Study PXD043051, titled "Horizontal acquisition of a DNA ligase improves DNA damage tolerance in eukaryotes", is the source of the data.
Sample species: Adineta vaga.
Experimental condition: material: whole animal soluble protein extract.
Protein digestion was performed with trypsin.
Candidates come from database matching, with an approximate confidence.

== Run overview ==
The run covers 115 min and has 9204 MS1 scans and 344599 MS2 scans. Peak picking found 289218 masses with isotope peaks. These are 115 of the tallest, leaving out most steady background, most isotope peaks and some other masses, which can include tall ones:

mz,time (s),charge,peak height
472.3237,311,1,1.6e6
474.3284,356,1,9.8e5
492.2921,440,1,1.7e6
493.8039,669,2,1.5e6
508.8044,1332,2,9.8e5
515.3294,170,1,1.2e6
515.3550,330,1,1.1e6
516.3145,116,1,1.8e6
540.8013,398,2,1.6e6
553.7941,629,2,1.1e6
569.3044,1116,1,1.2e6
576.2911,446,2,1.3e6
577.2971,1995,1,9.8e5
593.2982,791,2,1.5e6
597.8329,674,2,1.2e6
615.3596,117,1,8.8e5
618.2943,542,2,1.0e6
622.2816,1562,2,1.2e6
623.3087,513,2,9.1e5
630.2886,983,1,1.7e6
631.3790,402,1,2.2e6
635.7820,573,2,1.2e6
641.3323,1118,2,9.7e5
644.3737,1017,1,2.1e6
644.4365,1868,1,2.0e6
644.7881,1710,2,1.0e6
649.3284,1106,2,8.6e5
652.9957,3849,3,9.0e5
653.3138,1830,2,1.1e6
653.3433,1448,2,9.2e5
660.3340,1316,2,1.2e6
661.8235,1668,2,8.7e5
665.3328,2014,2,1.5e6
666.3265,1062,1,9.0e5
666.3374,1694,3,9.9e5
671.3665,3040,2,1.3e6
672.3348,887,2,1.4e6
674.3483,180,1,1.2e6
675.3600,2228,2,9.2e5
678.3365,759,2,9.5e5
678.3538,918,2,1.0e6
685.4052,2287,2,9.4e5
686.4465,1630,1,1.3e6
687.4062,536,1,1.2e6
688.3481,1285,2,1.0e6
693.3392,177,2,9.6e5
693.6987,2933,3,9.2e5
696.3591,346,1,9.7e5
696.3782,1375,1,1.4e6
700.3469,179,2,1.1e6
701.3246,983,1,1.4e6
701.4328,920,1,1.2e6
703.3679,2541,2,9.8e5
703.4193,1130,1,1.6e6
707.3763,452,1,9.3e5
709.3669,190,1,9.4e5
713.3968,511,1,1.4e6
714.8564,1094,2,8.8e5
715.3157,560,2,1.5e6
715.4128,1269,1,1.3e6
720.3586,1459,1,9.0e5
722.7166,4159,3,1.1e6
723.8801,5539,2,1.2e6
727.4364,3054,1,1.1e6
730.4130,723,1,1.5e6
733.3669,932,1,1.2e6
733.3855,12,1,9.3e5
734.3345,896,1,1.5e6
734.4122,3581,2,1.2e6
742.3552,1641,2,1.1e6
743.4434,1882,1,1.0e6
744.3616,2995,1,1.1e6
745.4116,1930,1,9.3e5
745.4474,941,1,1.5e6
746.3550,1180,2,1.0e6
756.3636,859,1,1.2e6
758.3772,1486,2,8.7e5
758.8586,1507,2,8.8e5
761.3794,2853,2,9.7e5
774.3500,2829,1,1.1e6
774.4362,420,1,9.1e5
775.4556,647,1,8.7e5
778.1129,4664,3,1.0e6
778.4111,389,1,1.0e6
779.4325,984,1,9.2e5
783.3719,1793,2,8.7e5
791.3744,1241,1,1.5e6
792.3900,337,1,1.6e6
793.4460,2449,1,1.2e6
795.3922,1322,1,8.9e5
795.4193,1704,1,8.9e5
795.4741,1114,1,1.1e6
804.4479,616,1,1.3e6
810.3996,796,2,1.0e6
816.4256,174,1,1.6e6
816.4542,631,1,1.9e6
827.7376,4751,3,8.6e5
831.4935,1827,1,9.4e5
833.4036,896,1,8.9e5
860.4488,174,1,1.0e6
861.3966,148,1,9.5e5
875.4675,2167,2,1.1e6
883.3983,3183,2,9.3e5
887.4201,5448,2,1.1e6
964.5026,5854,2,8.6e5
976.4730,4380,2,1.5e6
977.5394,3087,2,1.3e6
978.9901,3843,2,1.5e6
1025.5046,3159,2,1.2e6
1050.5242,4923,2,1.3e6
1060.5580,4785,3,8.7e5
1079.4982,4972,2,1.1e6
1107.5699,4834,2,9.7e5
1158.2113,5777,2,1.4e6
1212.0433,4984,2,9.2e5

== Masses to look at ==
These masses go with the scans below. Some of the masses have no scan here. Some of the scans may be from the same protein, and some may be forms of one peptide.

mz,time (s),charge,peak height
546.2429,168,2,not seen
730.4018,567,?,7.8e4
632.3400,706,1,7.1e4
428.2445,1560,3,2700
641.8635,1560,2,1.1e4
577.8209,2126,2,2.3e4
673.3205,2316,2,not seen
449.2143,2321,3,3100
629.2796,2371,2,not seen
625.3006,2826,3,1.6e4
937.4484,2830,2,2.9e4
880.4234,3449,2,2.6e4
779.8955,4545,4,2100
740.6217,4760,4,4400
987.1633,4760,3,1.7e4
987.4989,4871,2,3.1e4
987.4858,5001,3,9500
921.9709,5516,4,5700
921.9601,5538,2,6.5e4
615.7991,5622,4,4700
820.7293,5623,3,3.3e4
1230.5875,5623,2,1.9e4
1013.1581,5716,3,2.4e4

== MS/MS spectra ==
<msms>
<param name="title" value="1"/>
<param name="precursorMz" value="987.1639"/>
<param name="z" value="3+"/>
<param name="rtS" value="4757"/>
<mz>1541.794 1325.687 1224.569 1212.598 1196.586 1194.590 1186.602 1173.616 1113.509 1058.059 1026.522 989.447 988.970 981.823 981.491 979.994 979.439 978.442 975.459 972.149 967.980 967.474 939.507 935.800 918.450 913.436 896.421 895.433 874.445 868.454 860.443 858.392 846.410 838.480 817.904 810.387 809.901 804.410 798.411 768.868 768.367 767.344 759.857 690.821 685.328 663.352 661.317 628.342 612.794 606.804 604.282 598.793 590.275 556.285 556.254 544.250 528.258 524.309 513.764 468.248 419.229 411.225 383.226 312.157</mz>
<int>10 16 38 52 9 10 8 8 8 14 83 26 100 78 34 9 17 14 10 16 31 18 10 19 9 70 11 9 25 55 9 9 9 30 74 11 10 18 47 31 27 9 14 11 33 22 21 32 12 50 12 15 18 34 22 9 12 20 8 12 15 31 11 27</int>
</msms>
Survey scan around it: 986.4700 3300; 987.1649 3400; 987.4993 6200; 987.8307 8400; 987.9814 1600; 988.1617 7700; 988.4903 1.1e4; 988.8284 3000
First choice: GVNNGFEQHQIPVDVIWLDIEHTNGK
Confidence: high
From: Glucosidase II subunit alpha (OXD698_LOCUS15872, A0A818Z3X2, Adineta steineri)
Peak assignments: 312.157 -> internal PVD; 411.225 -> internal PVDV; 419.229 -> y4; 513.764 -> y9++; 524.309 -> internal PVDVI; 556.254 -> b10++; 556.285 -> y5; 604.282 -> b11-NH3++; 606.804 -> y10++; 612.794 -> b11++; 661.317 -> b12++; 663.352 -> y11++; 685.328 -> y6; 759.857 -> b14-NH3++; 768.367 -> b14++; 768.868 -> b14++ M+1; 798.411 -> y7; 817.904 -> b15++; 868.454 -> y15++; 874.445 -> b16++; 895.433 -> y8-H2O; 896.421 -> y8-NH3; 913.436 -> y8; 967.474 -> b17++; 967.980 -> b17++ M+1; 981.491 -> precursor-NH3+++; 981.823 -> precursor-NH3+++ M+1; 1026.522 -> y9; 1194.590 -> y10-H2O; 1196.586 -> a11; 1212.598 -> y10; 1224.569 -> b11; 1325.687 -> y11

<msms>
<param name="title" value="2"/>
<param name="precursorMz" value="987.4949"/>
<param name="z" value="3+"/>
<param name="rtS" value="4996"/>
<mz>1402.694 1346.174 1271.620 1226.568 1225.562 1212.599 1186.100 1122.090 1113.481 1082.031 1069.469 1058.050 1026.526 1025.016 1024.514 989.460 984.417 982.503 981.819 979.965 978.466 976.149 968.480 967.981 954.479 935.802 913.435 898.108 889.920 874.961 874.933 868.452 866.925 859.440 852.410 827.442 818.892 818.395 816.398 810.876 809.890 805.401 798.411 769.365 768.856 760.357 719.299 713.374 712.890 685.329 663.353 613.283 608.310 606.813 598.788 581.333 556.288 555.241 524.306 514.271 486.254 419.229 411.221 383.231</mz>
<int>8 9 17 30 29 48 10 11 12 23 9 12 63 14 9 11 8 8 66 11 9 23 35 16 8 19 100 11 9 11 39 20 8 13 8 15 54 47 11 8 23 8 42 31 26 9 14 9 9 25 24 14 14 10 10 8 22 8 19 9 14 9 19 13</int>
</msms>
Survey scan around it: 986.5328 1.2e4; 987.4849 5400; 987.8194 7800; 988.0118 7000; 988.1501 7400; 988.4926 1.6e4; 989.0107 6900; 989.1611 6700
Compared with scan 1, this peptide measures about 0.99 Da heavier. Shared peaks include scan 1's y6, y7, y8, y9, y10, y10++, y11++ and y15++. Moved by the same mass, divided by the ion's charge: that scan's b11 to 1225.562, b11++ to 613.283, b14++ to 768.856, b15++ to 818.395, b16++ to 874.933.
First choice: GVNN[Deamidated]GFEQHQIPVDVIWLDIEHTNGK
Confidence: moderate
Competing matches: GVN[Deamidated]NGFEQHQIPVDVIWLDIEHTNGK (very low)
Too few site-determining ions to place the modification firmly.
From: Glucosidase II subunit alpha (OXD698_LOCUS15872, A0A818Z3X2, Adineta steineri)
Peak assignments, taking the likeliest candidate: 411.221 -> internal PVDV; 419.229 -> y4; 524.306 -> internal PVDVI; 556.288 -> y5; 606.813 -> y10++; 613.283 -> b11++; 663.353 -> y11++; 685.329 -> y6; 712.890 -> y12++; 719.299 -> b7; 760.357 -> b14-NH3++; 768.856 -> b14++; 798.411 -> y7; 809.890 -> b15-NH3++; 818.395 -> b15++; 818.892 -> b15++ M+1; 859.440 -> y15-H2O++; 868.452 -> y15++; 874.933 -> b16++; 913.435 -> y8; 967.981 -> b17++; 968.480 -> y25+++; 981.819 -> precursor-NH3+++; 984.417 -> b9; 1024.514 -> b18++; 1025.016 -> b18++ M+1; 1026.526 -> y9; 1082.031 -> b19++; 1186.100 -> y20++; 1212.599 -> y10; 1225.562 -> b11; 1226.568 -> b11 M+1; 1271.620 -> b22++; 1402.694 -> y24++

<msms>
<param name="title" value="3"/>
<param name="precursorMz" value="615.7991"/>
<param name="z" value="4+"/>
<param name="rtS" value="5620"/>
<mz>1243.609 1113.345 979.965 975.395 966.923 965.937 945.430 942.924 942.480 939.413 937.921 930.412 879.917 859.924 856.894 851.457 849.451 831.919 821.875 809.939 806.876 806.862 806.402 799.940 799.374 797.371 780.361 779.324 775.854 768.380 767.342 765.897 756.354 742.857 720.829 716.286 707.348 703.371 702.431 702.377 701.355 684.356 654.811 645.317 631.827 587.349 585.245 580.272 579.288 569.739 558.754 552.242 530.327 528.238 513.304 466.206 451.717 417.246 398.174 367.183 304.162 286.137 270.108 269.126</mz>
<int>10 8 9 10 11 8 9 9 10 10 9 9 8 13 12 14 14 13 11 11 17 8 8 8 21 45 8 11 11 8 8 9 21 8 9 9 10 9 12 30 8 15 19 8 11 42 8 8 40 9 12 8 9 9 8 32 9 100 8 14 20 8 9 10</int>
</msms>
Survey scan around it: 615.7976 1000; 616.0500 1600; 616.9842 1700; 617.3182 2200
First choice: DVHNLYGMLQHMATFDGLLER
Confidence: very high
From: Glucosidase II subunit alpha (OXD698_LOCUS15872, A0A818Z3X2, Adineta steineri)
Peak assignments: 304.162 -> y2; 417.246 -> y3; 466.206 -> b4; 513.304 -> y4-NH3; 530.327 -> y4; 579.288 -> b5; 587.349 -> y5; 645.317 -> y11++; 654.811 -> b11++; 684.356 -> y6-H2O; 702.377 -> y6; 765.897 -> y13++; 797.371 -> b14-H2O++; 799.374 -> b7; 849.451 -> y7; 859.924 -> y15++; 879.917 -> b15++; 930.412 -> b8; 965.937 -> b17++

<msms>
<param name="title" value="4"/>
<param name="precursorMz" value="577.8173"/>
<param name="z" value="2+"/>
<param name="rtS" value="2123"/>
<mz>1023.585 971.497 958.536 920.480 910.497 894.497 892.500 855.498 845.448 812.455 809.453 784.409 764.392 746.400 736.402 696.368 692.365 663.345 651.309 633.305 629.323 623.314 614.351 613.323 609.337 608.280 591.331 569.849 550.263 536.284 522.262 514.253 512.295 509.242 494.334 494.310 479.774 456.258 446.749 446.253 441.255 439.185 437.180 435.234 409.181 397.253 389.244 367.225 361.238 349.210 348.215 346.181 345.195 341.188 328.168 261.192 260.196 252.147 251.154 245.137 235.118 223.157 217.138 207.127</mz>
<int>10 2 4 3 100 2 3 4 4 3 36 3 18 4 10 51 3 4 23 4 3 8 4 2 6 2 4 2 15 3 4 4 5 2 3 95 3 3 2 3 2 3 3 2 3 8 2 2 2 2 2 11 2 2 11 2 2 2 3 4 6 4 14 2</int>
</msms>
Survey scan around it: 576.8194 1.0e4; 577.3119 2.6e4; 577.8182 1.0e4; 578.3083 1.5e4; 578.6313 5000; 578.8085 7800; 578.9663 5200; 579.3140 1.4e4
First choice: MITISDPHIK
Confidence: very high
From: Glucosidase II subunit alpha (OXD698_LOCUS15872, A0A818Z3X2, Adineta steineri)
Peak assignments: 217.138 -> a2; 235.118 -> internal PH; 260.196 -> y2; 328.168 -> b3-H2O; 346.181 -> b3; 397.253 -> y3; 437.180 -> internal SDPH; 441.255 -> b4-H2O; 446.749 -> y8-H2O++; 494.310 -> y4; 512.295 -> y9++; 591.331 -> y5-H2O; 609.337 -> y5; 696.368 -> y6; 809.453 -> y7; 892.500 -> y8-H2O; 910.497 -> y8; 1023.585 -> y9

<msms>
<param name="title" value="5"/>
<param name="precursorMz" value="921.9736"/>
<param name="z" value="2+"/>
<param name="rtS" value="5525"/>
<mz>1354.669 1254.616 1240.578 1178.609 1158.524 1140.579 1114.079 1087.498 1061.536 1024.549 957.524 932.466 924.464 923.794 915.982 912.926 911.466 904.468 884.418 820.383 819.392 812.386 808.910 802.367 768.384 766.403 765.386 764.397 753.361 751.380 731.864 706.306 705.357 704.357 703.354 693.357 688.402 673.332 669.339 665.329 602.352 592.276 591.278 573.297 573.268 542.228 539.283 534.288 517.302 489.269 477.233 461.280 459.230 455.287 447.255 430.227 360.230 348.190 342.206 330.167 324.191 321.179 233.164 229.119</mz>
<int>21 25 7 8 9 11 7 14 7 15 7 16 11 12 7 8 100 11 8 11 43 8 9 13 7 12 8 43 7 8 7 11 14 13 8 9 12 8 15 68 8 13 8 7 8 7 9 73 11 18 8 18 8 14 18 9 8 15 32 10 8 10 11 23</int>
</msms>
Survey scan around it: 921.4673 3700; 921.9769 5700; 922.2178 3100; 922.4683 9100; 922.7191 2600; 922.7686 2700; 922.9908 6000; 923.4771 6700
First choice: LDLFTNDIFVMSVNSK
Confidence: very high
From: Glucosidase II subunit alpha (OXD698_LOCUS15872, A0A818Z3X2, Adineta steineri)
Peak assignments: 229.119 -> b2; 324.191 -> b3-H2O; 342.206 -> b3; 348.190 -> y3; 360.230 -> internal IFV; 430.227 -> y4-NH3; 447.255 -> y4; 461.280 -> a4; 477.233 -> internal DLFT; 489.269 -> b4; 534.288 -> y5; 665.329 -> y6; 704.357 -> b6; 751.380 -> y13++; 764.397 -> y7; 802.367 -> b7-NH3; 819.392 -> b7; 911.466 -> y8; 932.466 -> b8; 1024.549 -> y9; 1061.536 -> b9-H2O; 1178.609 -> b10; 1354.669 -> y12

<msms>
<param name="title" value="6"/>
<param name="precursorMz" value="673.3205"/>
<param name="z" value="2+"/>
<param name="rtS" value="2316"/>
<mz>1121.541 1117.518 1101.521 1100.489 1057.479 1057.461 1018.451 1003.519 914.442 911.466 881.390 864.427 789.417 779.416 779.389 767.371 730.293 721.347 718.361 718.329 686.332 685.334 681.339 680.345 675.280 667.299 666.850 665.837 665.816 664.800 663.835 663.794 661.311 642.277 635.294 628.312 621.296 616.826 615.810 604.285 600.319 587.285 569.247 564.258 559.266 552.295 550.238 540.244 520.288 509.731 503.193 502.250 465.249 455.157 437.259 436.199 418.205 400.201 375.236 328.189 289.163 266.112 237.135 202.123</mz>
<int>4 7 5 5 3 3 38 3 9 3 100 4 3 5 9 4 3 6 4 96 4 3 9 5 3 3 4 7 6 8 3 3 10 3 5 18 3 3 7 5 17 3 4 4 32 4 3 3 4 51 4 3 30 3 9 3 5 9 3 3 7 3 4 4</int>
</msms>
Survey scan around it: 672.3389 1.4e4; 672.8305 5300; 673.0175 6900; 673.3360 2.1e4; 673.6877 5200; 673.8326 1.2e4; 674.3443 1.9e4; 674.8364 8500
First choice: no peptide assigned

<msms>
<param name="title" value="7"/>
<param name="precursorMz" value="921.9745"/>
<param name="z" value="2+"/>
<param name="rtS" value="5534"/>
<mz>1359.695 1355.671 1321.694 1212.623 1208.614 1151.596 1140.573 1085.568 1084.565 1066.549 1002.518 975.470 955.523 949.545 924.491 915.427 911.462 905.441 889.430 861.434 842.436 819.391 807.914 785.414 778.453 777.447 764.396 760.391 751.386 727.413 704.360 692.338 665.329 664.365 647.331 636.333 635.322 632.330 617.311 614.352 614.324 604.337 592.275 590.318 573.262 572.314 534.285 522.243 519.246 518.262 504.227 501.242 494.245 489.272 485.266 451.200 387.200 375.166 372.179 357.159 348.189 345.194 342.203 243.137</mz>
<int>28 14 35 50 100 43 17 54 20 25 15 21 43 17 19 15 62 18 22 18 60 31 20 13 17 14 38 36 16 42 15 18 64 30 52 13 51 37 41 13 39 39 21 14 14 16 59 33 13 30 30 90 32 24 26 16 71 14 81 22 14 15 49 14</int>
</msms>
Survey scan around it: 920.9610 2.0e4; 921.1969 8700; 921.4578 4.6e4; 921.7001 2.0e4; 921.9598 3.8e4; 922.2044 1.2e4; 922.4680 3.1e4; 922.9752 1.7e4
The same precursor as scan 5 and at about the same time. Shared peaks include scan 5's b4, b6, b7, y3, y5, y6, y7 and y8.
First choice: LDLFTNDIFVMSVNSK
Confidence: very high
From: Glucosidase II subunit alpha (OXD698_LOCUS15872, A0A818Z3X2, Adineta steineri)
Peak assignments: 342.203 -> b3; 348.189 -> y3; 489.272 -> b4; 534.285 -> y5; 572.314 -> b5-H2O; 590.318 -> b5; 665.329 -> y6; 704.360 -> b6; 764.396 -> y7; 807.914 -> y14++; 819.391 -> b7; 911.462 -> y8
Likely co-fragmented peptide: LEELFQEIDLLNPDR/2 at m/z 922.48, with 372.179 -> b3; 387.200 -> y3; 501.242 -> y4; 614.324 -> y5; 632.330 -> b5; 727.413 -> y6; 760.391 -> b6; 842.436 -> y7; 889.430 -> b7; 955.523 -> y8; 1002.518 -> b8; 1084.565 -> y9; 1212.623 -> y10; 1359.695 -> y11

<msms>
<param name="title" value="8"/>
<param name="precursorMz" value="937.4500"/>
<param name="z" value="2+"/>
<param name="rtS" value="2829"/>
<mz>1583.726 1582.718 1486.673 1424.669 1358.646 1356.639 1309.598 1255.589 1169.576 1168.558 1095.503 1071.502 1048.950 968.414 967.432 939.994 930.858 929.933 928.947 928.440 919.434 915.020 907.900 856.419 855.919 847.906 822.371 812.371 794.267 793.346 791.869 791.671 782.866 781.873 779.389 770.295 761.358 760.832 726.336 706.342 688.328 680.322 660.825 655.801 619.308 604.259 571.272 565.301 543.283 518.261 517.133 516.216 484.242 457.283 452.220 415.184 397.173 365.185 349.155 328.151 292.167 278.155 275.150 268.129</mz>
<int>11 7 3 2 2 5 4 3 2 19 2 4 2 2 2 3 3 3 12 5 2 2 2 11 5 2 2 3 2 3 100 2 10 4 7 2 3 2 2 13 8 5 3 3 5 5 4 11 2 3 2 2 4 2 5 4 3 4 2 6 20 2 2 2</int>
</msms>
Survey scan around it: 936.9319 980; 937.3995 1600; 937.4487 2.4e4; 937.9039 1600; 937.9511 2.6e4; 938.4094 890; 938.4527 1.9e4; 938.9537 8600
First choice: YKPDTTPYEVDLSSMK
Confidence: very high
From: Glucosidase II subunit alpha (OXD698_LOCUS15872, A0A818Z3X2, Adineta steineri)
Peak assignments: 278.155 -> y2; 292.167 -> b2; 365.185 -> y3; 415.184 -> internal PDTT; 452.220 -> y4; 565.301 -> y5; 604.259 -> internal PYEVD; 680.322 -> y6; 688.328 -> b6-H2O; 706.342 -> b6; 779.389 -> y7; 782.866 -> y14-H2O++; 791.869 -> y14++; 855.919 -> y15++; 856.419 -> y15++ M+1; 928.440 -> precursor-H2O++; 928.947 -> precursor-NH3++; 1071.502 -> y9; 1095.503 -> b9; 1168.558 -> y10; 1309.598 -> b11; 1582.718 -> y14; 1583.726 -> y14 M+1

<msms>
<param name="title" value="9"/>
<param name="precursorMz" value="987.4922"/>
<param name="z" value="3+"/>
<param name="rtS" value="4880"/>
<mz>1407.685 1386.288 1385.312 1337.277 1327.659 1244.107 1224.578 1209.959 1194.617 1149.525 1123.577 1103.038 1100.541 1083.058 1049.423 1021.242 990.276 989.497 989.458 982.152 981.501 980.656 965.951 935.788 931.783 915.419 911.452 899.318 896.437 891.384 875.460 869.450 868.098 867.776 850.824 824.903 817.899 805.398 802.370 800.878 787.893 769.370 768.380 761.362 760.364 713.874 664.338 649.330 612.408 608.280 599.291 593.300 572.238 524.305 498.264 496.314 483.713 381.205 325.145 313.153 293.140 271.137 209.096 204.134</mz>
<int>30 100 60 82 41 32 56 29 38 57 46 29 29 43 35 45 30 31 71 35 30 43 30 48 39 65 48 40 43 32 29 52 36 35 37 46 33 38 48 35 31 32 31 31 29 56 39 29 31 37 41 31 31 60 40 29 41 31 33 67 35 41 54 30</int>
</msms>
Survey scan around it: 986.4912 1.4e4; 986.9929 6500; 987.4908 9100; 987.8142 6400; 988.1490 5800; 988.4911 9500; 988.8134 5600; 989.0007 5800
First choice: unidentified

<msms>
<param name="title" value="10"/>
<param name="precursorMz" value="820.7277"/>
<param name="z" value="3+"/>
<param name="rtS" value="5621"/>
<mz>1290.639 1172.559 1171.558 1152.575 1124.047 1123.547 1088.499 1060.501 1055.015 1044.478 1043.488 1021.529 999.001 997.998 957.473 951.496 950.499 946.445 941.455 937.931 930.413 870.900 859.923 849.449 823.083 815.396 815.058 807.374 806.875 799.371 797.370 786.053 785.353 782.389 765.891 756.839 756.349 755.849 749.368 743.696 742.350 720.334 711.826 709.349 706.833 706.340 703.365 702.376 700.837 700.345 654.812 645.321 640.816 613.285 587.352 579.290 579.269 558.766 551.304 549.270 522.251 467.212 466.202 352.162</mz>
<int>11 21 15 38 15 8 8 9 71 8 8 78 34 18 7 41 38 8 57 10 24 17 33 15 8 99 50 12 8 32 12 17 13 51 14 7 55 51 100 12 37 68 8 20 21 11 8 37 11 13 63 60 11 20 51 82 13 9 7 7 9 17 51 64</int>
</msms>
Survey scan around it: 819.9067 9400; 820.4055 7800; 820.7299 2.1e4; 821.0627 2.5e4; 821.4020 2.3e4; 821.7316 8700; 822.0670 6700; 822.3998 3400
The same neutral mass as scan 3, in a different charge state and at about the same time. The peaks in common include scan 3's b8, b11++, y5, y6, y7, y11++, y13++ and y15++.
First choice: DVHNLYGMLQHMATFDGLLER
Confidence: very high
From: Glucosidase II subunit alpha (OXD698_LOCUS15872, A0A818Z3X2, Adineta steineri)
Peak assignments: 352.162 -> b3; 466.202 -> b4; 522.251 -> b9++; 579.290 -> b5; 587.352 -> y5; 645.321 -> y11++; 654.812 -> b11++; 700.345 -> y12-H2O++; 700.837 -> y12-NH3++; 702.376 -> y6; 709.349 -> y12++; 711.826 -> b12-NH3++; 720.334 -> b12++; 742.350 -> b6; 749.368 -> y19+++; 755.849 -> b13++; 756.349 -> b13++ M+1; 765.891 -> y13++; 782.389 -> y20+++; 797.370 -> b14-H2O++; 799.371 -> b7; 815.058 -> precursor-NH3+++; 815.396 -> precursor-NH3+++ M+1; 849.449 -> y7; 859.923 -> y15++; 870.900 -> b15-H2O++; 930.413 -> b8; 941.455 -> y16++; 950.499 -> y8; 951.496 -> y8 M+1; 997.998 -> y17++; 1021.529 -> y9; 1043.488 -> b9; 1055.015 -> y18++; 1123.547 -> y19++; 1124.047 -> y19++ M+1; 1152.575 -> y10; 1171.558 -> b10; 1172.559 -> b10 M+1

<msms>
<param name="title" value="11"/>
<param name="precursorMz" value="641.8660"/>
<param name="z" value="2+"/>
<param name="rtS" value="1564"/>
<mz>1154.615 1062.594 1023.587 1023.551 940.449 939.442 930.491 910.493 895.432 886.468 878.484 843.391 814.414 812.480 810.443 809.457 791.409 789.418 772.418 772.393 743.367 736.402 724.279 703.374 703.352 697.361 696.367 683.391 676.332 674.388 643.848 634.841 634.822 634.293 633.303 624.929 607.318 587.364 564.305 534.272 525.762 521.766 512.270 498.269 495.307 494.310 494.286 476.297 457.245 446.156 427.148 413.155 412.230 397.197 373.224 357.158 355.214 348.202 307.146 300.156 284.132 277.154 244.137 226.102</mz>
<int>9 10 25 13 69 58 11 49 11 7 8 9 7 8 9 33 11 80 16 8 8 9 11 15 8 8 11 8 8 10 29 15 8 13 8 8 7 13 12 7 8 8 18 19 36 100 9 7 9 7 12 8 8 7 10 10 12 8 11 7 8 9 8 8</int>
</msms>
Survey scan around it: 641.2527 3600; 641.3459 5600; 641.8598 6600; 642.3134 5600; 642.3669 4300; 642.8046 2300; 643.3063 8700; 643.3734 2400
Against scan 4, this peptide measures about 128.10 Da heavier. Recurring here: scan 4's y4, y6, y7, y8 and y9.
First choice: KMITISDPHIK
Confidence: very high
From: Glucosidase II subunit alpha (OXD698_LOCUS15872, A0A818Z3X2, Adineta steineri)
Peak assignments: 348.202 -> internal PHI; 355.214 -> b3-H2O; 373.224 -> b3; 457.245 -> b4-NH3; 476.297 -> y4-H2O; 494.310 -> y4; 512.270 -> b9++; 587.364 -> b5; 674.388 -> b6; 696.367 -> y6; 772.393 -> b7-NH3; 789.418 -> b7; 809.457 -> y7; 886.468 -> b8; 910.493 -> y8; 1023.587 -> y9; 1154.615 -> y10

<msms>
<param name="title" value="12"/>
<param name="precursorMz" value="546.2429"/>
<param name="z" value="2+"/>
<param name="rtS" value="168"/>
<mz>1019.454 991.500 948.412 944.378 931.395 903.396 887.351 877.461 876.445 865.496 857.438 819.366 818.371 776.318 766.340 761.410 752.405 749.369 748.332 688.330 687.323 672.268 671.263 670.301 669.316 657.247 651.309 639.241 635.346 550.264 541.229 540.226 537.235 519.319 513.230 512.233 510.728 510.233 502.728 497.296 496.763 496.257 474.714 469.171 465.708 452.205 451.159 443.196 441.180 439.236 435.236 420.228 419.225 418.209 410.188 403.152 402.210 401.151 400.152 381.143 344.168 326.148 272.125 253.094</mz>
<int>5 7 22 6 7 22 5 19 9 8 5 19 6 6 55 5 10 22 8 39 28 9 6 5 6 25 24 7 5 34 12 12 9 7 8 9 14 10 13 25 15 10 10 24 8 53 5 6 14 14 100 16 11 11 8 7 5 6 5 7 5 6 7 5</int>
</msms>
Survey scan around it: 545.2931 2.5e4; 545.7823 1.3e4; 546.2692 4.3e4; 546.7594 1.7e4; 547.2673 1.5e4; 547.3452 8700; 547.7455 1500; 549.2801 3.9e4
First choice: STHDTDPYR
Confidence: very high
From: Glucosidase II subunit alpha (OXD698_LOCUS15872, A0A818Z3X2, Adineta steineri)
Peak assignments: 253.094 -> internal HD; 326.148 -> b3; 418.209 -> y3-NH3; 435.236 -> y3; 441.180 -> b4; 443.196 -> y7-H2O++; 452.205 -> y7++; 469.171 -> internal HDTD; 502.728 -> y8++; 537.235 -> precursor-H2O++; 550.264 -> y4; 639.241 -> b6-H2O; 651.309 -> y5; 657.247 -> b6; 748.332 -> y6-H2O; 766.340 -> y6; 903.396 -> y7
Likely co-fragmented peptide: AAEMHMSQGK/2 at m/z 545.25, with 272.125 -> b3; 419.225 -> y4; 540.226 -> b5; 671.263 -> b6; 687.323 -> y6; 818.371 -> y7

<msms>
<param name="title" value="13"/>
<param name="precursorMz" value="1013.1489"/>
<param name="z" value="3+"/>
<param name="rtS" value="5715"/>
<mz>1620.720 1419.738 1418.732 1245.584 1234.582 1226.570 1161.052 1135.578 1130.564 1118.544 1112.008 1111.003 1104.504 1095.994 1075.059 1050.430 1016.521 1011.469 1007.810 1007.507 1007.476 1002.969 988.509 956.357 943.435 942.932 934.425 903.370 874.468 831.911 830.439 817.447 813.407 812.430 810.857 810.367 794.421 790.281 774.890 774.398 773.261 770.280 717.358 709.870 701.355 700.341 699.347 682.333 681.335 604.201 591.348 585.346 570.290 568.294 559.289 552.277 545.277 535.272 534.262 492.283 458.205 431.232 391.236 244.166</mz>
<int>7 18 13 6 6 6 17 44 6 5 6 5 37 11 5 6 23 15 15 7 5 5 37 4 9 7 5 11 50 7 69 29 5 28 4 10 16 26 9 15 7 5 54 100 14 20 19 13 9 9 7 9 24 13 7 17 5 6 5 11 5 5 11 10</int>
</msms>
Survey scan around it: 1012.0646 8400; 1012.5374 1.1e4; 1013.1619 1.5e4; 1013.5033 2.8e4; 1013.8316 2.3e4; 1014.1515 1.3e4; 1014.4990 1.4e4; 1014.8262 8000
First choice: GSTPNLFIWNDMNEPSVFNGPEVTFPK
Confidence: very high
From: Glucosidase II subunit alpha (OXD698_LOCUS15872, A0A818Z3X2, Adineta steineri)
Peak assignments: 244.166 -> y2; 391.236 -> y3; 431.232 -> internal PSVF; 492.283 -> y4; 545.277 -> internal PSVFN; 552.277 -> b6-H2O; 559.289 -> y10-H2O++; 568.294 -> y10++; 570.290 -> b6; 591.348 -> y5; 699.347 -> b7-H2O; 701.355 -> y13-NH3++; 709.870 -> y13++; 717.358 -> b7; 774.398 -> y14++; 812.430 -> b8-H2O; 817.447 -> y7; 830.439 -> b8; 874.468 -> y8; 988.509 -> y9; 1007.476 -> precursor-NH3+++; 1007.810 -> precursor-NH3+++ M+1; 1011.469 -> y18++; 1016.521 -> b9; 1095.994 -> y19-NH3++; 1104.504 -> y19++; 1118.544 -> y10-NH3; 1130.564 -> b10; 1135.578 -> y10; 1161.052 -> y20++; 1234.582 -> y21++; 1245.584 -> b11; 1418.732 -> y13; 1419.738 -> y13 M+1

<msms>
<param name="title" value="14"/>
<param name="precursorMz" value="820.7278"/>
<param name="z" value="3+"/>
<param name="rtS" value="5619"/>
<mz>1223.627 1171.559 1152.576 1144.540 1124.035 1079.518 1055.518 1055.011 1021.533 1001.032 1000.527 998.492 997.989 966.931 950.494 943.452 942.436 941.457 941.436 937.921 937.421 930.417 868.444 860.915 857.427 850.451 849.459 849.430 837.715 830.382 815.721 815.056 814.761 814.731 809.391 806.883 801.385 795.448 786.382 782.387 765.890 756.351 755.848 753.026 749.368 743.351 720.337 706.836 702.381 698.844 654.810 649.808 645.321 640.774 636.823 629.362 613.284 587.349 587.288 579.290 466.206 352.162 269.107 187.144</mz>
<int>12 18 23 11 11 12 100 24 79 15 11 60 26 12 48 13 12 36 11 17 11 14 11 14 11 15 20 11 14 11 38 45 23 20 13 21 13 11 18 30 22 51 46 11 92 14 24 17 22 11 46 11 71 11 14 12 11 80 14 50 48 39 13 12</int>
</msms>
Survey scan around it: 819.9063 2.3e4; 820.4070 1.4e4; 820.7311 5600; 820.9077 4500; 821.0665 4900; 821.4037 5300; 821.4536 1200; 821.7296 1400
Same precursor as scan 10 and at about the same time. The peaks in common include scan 10's y10, y11++, y13++, y16++, y17++, y18++, y19+++ and y20+++.
First choice: DVHNLYGMLQHMATFDGLLER
Confidence: very high
From: Glucosidase II subunit alpha (OXD698_LOCUS15872, A0A818Z3X2, Adineta steineri)
Peak assignments: 269.107 -> internal HM; 352.162 -> b3; 466.206 -> b4; 579.290 -> b5; 587.349 -> y5; 645.321 -> y11++; 654.810 -> b11++; 702.381 -> y6; 720.337 -> b12++; 749.368 -> y19+++; 755.848 -> b13++; 756.351 -> b13++ M+1; 765.890 -> y13++; 782.387 -> y20+++; 814.731 -> precursor-H2O+++; 815.056 -> precursor-NH3+++; 849.459 -> y7; 930.417 -> b8; 937.421 -> b16++; 937.921 -> b16++ M+1; 941.457 -> y16++; 950.494 -> y8; 997.989 -> y17++; 998.492 -> y17++ M+1; 1021.533 -> y9; 1055.011 -> y18++; 1152.576 -> y10; 1171.559 -> b10

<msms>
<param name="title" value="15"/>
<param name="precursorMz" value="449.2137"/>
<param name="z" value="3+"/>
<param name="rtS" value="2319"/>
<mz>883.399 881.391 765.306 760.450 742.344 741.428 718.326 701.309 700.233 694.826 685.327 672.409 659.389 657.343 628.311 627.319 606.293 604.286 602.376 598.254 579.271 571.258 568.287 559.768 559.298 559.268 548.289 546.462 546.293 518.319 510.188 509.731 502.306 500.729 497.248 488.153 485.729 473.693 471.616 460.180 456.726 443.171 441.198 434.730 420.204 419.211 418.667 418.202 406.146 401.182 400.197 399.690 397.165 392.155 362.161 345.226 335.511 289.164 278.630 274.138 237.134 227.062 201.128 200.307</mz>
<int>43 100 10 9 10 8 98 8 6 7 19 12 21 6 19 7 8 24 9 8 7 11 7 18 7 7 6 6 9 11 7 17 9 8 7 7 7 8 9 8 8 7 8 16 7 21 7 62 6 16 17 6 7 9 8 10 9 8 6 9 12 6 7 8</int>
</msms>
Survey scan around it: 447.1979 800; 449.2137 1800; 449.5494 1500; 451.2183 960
First choice: no peptide assigned

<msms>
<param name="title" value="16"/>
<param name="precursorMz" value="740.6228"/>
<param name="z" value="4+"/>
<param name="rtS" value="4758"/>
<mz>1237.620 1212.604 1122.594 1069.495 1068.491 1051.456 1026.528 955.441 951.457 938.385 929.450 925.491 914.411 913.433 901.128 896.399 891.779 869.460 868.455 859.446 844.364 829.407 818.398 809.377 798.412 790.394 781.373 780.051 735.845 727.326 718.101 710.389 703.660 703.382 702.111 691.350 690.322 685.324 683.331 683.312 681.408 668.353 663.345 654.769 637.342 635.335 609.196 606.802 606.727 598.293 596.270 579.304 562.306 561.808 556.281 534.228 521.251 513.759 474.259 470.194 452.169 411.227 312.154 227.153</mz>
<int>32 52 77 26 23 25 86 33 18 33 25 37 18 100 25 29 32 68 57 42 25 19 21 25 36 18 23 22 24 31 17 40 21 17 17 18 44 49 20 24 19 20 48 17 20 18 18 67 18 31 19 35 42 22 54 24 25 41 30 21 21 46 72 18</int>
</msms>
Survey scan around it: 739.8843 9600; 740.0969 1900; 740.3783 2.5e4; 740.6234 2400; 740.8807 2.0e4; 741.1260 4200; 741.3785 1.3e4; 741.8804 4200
Same neutral mass as scan 1, in a different charge state and at about the same time. Shared peaks include that scan's y7, y8, y9, y9++, y10, y10++, y11++ and y15++.
First choice: GVNNGFEQHQIPVDVIWLDIEHTNGK
Confidence: high
From: Glucosidase II subunit alpha (OXD698_LOCUS15872, A0A818Z3X2, Adineta steineri)
Peak assignments: 312.154 -> internal PVD; 513.759 -> y9++; 556.281 -> y5; 579.304 -> y15+++; 598.293 -> y10-NH3++; 606.802 -> y10++; 663.345 -> y11++; 685.324 -> y6; 710.389 -> internal PVDVIW; 798.412 -> y7; 809.377 -> b15-NH3++; 859.446 -> y15-H2O++; 868.455 -> y15++; 913.433 -> y8; 1026.528 -> y9; 1212.604 -> y10

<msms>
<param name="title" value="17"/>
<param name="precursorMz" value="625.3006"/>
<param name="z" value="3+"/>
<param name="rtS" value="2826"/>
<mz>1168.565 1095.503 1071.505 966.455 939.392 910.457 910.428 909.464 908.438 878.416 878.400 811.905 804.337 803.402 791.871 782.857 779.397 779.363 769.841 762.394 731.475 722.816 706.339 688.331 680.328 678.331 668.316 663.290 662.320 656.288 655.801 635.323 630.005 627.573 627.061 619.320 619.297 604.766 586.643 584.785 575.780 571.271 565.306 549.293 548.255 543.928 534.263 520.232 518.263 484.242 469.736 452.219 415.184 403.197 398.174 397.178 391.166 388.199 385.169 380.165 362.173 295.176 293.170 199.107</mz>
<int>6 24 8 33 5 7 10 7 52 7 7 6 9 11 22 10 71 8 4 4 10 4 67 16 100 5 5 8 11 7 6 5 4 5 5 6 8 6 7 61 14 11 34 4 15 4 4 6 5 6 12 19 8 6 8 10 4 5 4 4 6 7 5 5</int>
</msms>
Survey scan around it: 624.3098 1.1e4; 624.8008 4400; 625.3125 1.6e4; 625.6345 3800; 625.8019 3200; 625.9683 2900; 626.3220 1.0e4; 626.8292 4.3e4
Same neutral mass as scan 8, at another charge and at about the same time. The peaks in common include that scan's b9, y4, y5, y6, y7, y9, y10 and y14++.
First choice: YKPDTTPYEVDLSSMK
Confidence: very high
From: Glucosidase II subunit alpha (OXD698_LOCUS15872, A0A818Z3X2, Adineta steineri)
Peak assignments: 199.107 -> internal TP; 362.173 -> internal TPY; 415.184 -> internal PDTT; 452.219 -> y4; 548.255 -> b9++; 565.306 -> y5; 575.780 -> y10-H2O++; 584.785 -> y10++; 619.297 -> precursor-H2O+++; 662.320 -> y6-H2O; 663.290 -> y6-NH3; 680.328 -> y6; 688.331 -> b6-H2O; 706.339 -> b6; 779.397 -> y7; 782.857 -> y14-H2O++; 791.871 -> y14++; 803.402 -> b7; 908.438 -> y8; 966.455 -> b8; 1071.505 -> y9; 1095.503 -> b9; 1168.565 -> y10

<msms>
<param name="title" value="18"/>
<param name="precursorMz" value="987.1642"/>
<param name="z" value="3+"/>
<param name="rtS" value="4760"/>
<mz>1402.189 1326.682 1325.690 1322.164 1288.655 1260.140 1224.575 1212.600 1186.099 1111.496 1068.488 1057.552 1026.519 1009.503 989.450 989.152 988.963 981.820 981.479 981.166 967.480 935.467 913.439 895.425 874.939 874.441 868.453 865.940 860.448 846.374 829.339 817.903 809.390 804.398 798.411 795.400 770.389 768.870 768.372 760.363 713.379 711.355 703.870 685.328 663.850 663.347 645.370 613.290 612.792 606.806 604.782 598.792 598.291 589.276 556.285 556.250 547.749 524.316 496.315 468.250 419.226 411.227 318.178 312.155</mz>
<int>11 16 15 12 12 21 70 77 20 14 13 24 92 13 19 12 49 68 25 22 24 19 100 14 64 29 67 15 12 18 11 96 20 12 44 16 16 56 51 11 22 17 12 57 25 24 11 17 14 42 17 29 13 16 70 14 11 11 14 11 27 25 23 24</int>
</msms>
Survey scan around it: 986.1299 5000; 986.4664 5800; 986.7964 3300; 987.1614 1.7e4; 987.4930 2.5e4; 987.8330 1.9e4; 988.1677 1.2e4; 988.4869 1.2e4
The same precursor as scan 1 and at about the same time. Recurring here: scan 1's y7, y8, y9, y10, y10++, y11, y11++ and y15++.
First choice: GVNNGFEQHQIPVDVIWLDIEHTNGK
Confidence: very high
From: Glucosidase II subunit alpha (OXD698_LOCUS15872, A0A818Z3X2, Adineta steineri)
Peak assignments: 312.155 -> internal PVD; 318.178 -> y3; 411.227 -> internal PVDV; 419.226 -> y4; 556.250 -> b10++; 556.285 -> y5; 589.276 -> b6; 598.291 -> y10-NH3++; 606.806 -> y10++; 612.792 -> b11++; 613.290 -> b11++ M+1; 663.347 -> y11++; 663.850 -> y11++ M+1; 685.328 -> y6; 703.870 -> y12-H2O++; 768.372 -> b14++; 768.870 -> b14++ M+1; 770.389 -> y13++; 798.411 -> y7; 809.390 -> b15-NH3++; 817.903 -> b15++; 829.339 -> b8-NH3; 846.374 -> b8; 865.940 -> b16-NH3++; 868.453 -> y15++; 874.441 -> b16++; 895.425 -> y8-H2O; 913.439 -> y8; 967.480 -> b17++; 981.166 -> precursor-H2O+++; 981.479 -> precursor-NH3+++; 981.820 -> precursor-NH3+++ M+1; 1009.503 -> y9-NH3; 1026.519 -> y9; 1057.552 -> y18++; 1111.496 -> b10; 1186.099 -> y20++; 1212.600 -> y10; 1224.575 -> b11; 1325.690 -> y11; 1326.682 -> y11 M+1; 1402.189 -> y24++

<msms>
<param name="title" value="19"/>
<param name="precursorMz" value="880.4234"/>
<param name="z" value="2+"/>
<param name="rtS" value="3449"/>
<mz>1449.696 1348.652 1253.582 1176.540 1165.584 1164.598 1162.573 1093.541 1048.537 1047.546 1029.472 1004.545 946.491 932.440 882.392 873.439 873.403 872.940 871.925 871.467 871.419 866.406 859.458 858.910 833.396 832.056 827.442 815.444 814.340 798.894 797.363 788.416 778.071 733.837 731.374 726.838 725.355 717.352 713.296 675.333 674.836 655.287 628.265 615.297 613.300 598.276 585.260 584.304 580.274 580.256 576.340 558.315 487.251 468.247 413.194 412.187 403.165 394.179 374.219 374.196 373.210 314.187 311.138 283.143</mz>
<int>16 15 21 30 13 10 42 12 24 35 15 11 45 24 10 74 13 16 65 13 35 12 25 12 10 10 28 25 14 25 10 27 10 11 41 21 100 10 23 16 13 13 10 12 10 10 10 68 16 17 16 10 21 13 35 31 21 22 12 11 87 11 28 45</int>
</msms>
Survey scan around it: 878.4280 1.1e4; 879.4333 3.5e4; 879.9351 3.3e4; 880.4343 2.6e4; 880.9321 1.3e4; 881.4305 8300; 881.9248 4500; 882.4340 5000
First choice: YFTWDTSKFPNPEK
Confidence: very high
From: Glucosidase II subunit alpha (OXD698_LOCUS15872, A0A818Z3X2, Adineta steineri)
Peak assignments: 283.143 -> a2; 311.138 -> b2; 373.210 -> y3; 394.179 -> b3-H2O; 412.187 -> b3; 487.251 -> y4; 580.256 -> b4-H2O; 584.304 -> y5; 598.276 -> b4; 674.836 -> y11++; 675.333 -> y11++ M+1; 713.296 -> b5; 725.355 -> y12++; 731.374 -> y6; 733.837 -> b12-H2O++; 798.894 -> y13++; 814.340 -> b6; 859.458 -> y7; 871.419 -> precursor-H2O++; 871.925 -> precursor-H2O++ M+1; 946.491 -> y8; 1029.472 -> b8; 1047.546 -> y9; 1162.573 -> y10; 1176.540 -> b9; 1348.652 -> y11; 1449.696 -> y12

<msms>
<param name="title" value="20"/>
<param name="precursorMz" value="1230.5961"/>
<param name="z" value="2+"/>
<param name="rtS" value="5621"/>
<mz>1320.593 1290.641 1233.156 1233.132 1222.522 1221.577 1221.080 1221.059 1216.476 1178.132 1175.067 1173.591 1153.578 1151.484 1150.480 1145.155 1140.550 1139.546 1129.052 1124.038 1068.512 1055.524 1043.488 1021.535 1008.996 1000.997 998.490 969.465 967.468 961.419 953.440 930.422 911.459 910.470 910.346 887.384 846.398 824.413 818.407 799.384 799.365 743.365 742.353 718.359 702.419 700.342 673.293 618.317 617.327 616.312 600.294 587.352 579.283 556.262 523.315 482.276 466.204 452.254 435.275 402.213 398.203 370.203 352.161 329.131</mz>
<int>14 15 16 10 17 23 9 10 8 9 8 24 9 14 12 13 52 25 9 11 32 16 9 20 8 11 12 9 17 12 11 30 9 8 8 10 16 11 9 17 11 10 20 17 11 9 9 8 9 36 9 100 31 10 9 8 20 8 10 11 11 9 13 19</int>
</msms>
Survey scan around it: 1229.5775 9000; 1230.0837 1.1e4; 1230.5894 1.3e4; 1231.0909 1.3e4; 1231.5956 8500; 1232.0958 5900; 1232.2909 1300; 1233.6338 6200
The same neutral mass as scan 3, in a different charge state and at about the same time. Shared peaks include scan 3's b4, b5, b7, b8 and y5.
First choice: DVHNLYGMLQHMATFDGLLER
Confidence: high
From: Glucosidase II subunit alpha (OXD698_LOCUS15872, A0A818Z3X2, Adineta steineri)
Peak assignments: 352.161 -> b3; 466.204 -> b4; 579.283 -> b5; 587.352 -> y5; 700.342 -> y12-H2O++; 742.353 -> b6; 799.365 -> b7; 930.422 -> b8; 1021.535 -> y9; 1043.488 -> b9; 1221.577 -> precursor-H2O++
Likely co-fragmented peptide: VSC[Carbamidomethyl]LGVTEDGMAVATGSWDSFLR/2 at m/z 1229.57, with 616.312 -> b6; 846.398 -> b8; 967.468 -> y8; 1068.512 -> y9; 1139.546 -> y10

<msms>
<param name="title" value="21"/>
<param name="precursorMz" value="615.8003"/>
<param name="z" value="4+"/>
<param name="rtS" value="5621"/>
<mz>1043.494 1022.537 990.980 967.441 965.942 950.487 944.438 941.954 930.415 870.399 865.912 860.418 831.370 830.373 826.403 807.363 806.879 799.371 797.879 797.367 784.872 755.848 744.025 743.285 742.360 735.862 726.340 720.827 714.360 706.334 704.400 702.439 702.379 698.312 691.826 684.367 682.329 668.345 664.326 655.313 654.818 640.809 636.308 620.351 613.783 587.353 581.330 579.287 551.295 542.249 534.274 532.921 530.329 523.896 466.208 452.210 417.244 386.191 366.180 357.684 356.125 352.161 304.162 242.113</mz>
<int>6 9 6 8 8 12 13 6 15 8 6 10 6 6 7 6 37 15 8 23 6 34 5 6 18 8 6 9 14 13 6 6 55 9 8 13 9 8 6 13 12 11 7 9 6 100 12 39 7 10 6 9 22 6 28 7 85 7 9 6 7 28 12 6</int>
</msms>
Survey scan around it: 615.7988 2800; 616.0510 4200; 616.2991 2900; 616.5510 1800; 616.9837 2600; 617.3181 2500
Same precursor as scan 3 and at about the same time. The peaks in common include that scan's b8, b11++, b17++, y2, y3, y4, y5 and y6.
First choice: DVHNLYGMLQHMATFDGLLER
Confidence: very high
From: Glucosidase II subunit alpha (OXD698_LOCUS15872, A0A818Z3X2, Adineta steineri)
Peak assignments: 304.162 -> y2; 352.161 -> b3; 417.244 -> y3; 466.208 -> b4; 530.329 -> y4; 551.295 -> a5; 579.287 -> b5; 587.353 -> y5; 636.308 -> y11-H2O++; 654.818 -> b11++; 684.367 -> y6-H2O; 702.379 -> y6; 714.360 -> a6; 742.360 -> b6; 755.848 -> b13++; 797.367 -> b14-H2O++; 799.371 -> b7; 930.415 -> b8; 950.487 -> y8; 965.942 -> b17++; 1043.494 -> b9

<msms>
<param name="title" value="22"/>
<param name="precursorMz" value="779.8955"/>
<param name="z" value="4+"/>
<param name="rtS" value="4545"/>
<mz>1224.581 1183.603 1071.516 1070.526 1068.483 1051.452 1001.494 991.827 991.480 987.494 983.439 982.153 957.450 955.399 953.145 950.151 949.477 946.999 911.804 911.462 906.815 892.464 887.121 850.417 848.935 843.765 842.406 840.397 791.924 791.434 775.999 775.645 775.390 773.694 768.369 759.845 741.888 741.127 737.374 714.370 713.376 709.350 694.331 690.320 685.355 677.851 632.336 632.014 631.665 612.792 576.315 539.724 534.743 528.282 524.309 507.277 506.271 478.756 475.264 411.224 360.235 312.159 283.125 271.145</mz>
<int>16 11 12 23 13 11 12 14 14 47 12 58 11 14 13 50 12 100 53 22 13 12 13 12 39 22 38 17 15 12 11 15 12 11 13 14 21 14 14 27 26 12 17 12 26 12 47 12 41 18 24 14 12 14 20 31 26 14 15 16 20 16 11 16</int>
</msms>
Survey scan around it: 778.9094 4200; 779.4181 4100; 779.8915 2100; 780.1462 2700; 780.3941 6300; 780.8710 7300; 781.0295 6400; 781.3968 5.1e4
Compared with scan 18, the neutral mass is about 157.08 Da heavier. The peaks in common include scan 18's b11, b11++ and b14++. Moved by the same mass: that scan's y3 to 475.264 (y4 here), y4 to 576.315 (y5 here), y5 to 713.376 (y6 here), y6 to 842.406 (y7 here), y8 to 1070.526 (y9 here).
First choice: GVNNGFEQHQIPVDVIWLDIEHTN[Deamidated]GKR
Confidence: very high
From: Glucosidase II subunit alpha (OXD698_LOCUS15872, A0A818Z3X2, Adineta steineri)
Peak assignments: 271.145 -> b3; 312.159 -> internal PVD; 360.235 -> y3; 411.224 -> internal PVDV; 475.264 -> y4; 524.309 -> internal PVDVI; 528.282 -> internal IWLD; 576.315 -> y5; 612.792 -> b11++; 631.665 -> y16+++; 685.355 -> y11++; 713.376 -> y6; 741.888 -> y12++; 759.845 -> b14-NH3++; 768.369 -> b14++; 775.390 -> precursor-H2O++++; 775.645 -> precursor-NH3++++; 791.434 -> y13++; 842.406 -> y7; 848.935 -> y14++; 892.464 -> y22+++; 911.462 -> y23+++; 911.804 -> y23+++ M+1; 946.999 -> y16++; 949.477 -> y24+++; 983.439 -> b9; 987.494 -> y25+++; 1070.526 -> y9; 1183.603 -> y10; 1224.581 -> b11

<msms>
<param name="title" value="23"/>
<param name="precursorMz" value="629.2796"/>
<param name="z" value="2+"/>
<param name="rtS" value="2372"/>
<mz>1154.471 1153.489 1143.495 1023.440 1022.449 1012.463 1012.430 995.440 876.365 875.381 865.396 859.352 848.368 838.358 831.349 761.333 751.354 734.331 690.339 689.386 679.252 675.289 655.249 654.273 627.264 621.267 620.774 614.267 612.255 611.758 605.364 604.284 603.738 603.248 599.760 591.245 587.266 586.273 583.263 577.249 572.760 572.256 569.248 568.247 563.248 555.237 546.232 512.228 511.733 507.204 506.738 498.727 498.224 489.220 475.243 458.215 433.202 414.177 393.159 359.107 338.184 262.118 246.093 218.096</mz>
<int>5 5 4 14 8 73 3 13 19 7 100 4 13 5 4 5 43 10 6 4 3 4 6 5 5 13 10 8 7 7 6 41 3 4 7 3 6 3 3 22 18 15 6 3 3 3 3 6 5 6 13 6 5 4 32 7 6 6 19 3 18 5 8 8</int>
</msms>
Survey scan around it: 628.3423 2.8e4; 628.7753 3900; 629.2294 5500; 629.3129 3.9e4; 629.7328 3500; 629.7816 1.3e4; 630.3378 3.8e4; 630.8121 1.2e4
First choice: NMFNFEHYR
Confidence: very high
From: Glucosidase II subunit alpha (OXD698_LOCUS15872, A0A818Z3X2, Adineta steineri)
Peak assignments: 218.096 -> a2; 246.093 -> b2; 262.118 -> internal FN; 338.184 -> y2; 393.159 -> b3; 414.177 -> internal FEH; 433.202 -> y6++; 458.215 -> y3-NH3; 475.243 -> y3; 498.224 -> y7-NH3++; 498.727 -> y7-NH3++ M+1; 506.738 -> y7++; 507.204 -> b4; 563.248 -> y8-H2O++; 572.256 -> y8++; 572.760 -> y8++ M+1; 586.273 -> y4-H2O; 587.266 -> y4-NH3; 604.284 -> y4; 620.774 -> precursor-NH3++; 654.273 -> b5; 734.331 -> y5-NH3; 751.354 -> y5; 848.368 -> y6-NH3; 865.396 -> y6; 995.440 -> y7-NH3; 1012.463 -> y7; 1143.495 -> y8

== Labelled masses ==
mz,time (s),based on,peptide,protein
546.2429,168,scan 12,STHDTDPYR,Glucosidase II subunit alpha (A0A818Z3X2)
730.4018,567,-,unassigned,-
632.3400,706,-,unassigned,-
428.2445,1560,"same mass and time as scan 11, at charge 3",KMITISDPHIK,Glucosidase II subunit alpha (A0A818Z3X2)
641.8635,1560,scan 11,KMITISDPHIK,Glucosidase II subunit alpha (A0A818Z3X2)
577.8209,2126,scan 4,MITISDPHIK,Glucosidase II subunit alpha (A0A818Z3X2)
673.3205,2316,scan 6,unassigned,-
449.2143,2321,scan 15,unassigned,-
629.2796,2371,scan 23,NMFNFEHYR,Glucosidase II subunit alpha (A0A818Z3X2)
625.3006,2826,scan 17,YKPDTTPYEVDLSSMK,Glucosidase II subunit alpha (A0A818Z3X2)
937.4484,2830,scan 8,YKPDTTPYEVDLSSMK,Glucosidase II subunit alpha (A0A818Z3X2)
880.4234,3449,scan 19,YFTWDTSKFPNPEK,Glucosidase II subunit alpha (A0A818Z3X2)
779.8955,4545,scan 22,GVNNGFEQHQIPVDVIWLDIEHTN[Deamidated]GKR,Glucosidase II subunit alpha (A0A818Z3X2)
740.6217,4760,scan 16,GVNNGFEQHQIPVDVIWLDIEHTNGK,Glucosidase II subunit alpha (A0A818Z3X2)
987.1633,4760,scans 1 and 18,GVNNGFEQHQIPVDVIWLDIEHTNGK,Glucosidase II subunit alpha (A0A818Z3X2)
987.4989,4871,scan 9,unassigned,-
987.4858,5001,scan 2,GVNN[Deamidated]GFEQHQIPVDVIWLDIEHTNGK (site uncertain),Glucosidase II subunit alpha (A0A818Z3X2)
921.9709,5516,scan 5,LDLFTNDIFVMSVNSK,Glucosidase II subunit alpha (A0A818Z3X2)
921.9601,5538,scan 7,LDLFTNDIFVMSVNSK,Glucosidase II subunit alpha (A0A818Z3X2)
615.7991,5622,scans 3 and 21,DVHNLYGMLQHMATFDGLLER,Glucosidase II subunit alpha (A0A818Z3X2)
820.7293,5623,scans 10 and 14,DVHNLYGMLQHMATFDGLLER,Glucosidase II subunit alpha (A0A818Z3X2)
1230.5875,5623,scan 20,DVHNLYGMLQHMATFDGLLER,Glucosidase II subunit alpha (A0A818Z3X2)
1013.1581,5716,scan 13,GSTPNLFIWNDMNEPSVFNGPEVTFPK,Glucosidase II subunit alpha (A0A818Z3X2)

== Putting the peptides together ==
- Scans 1, 2, 3, 4, 5, 7, 8, 10, 11, 12, 13, 14, 16, 17, 18, 19, 20, 21, 22 and 23: 11 peptides of Glucosidase II subunit alpha (OXD698_LOCUS15872, A0A818Z3X2, Adineta steineri). These scans cover residues 42-57, 148-172, 238-246, 384-424, 435-445, 505-531 and 543-563 of its 917 residues.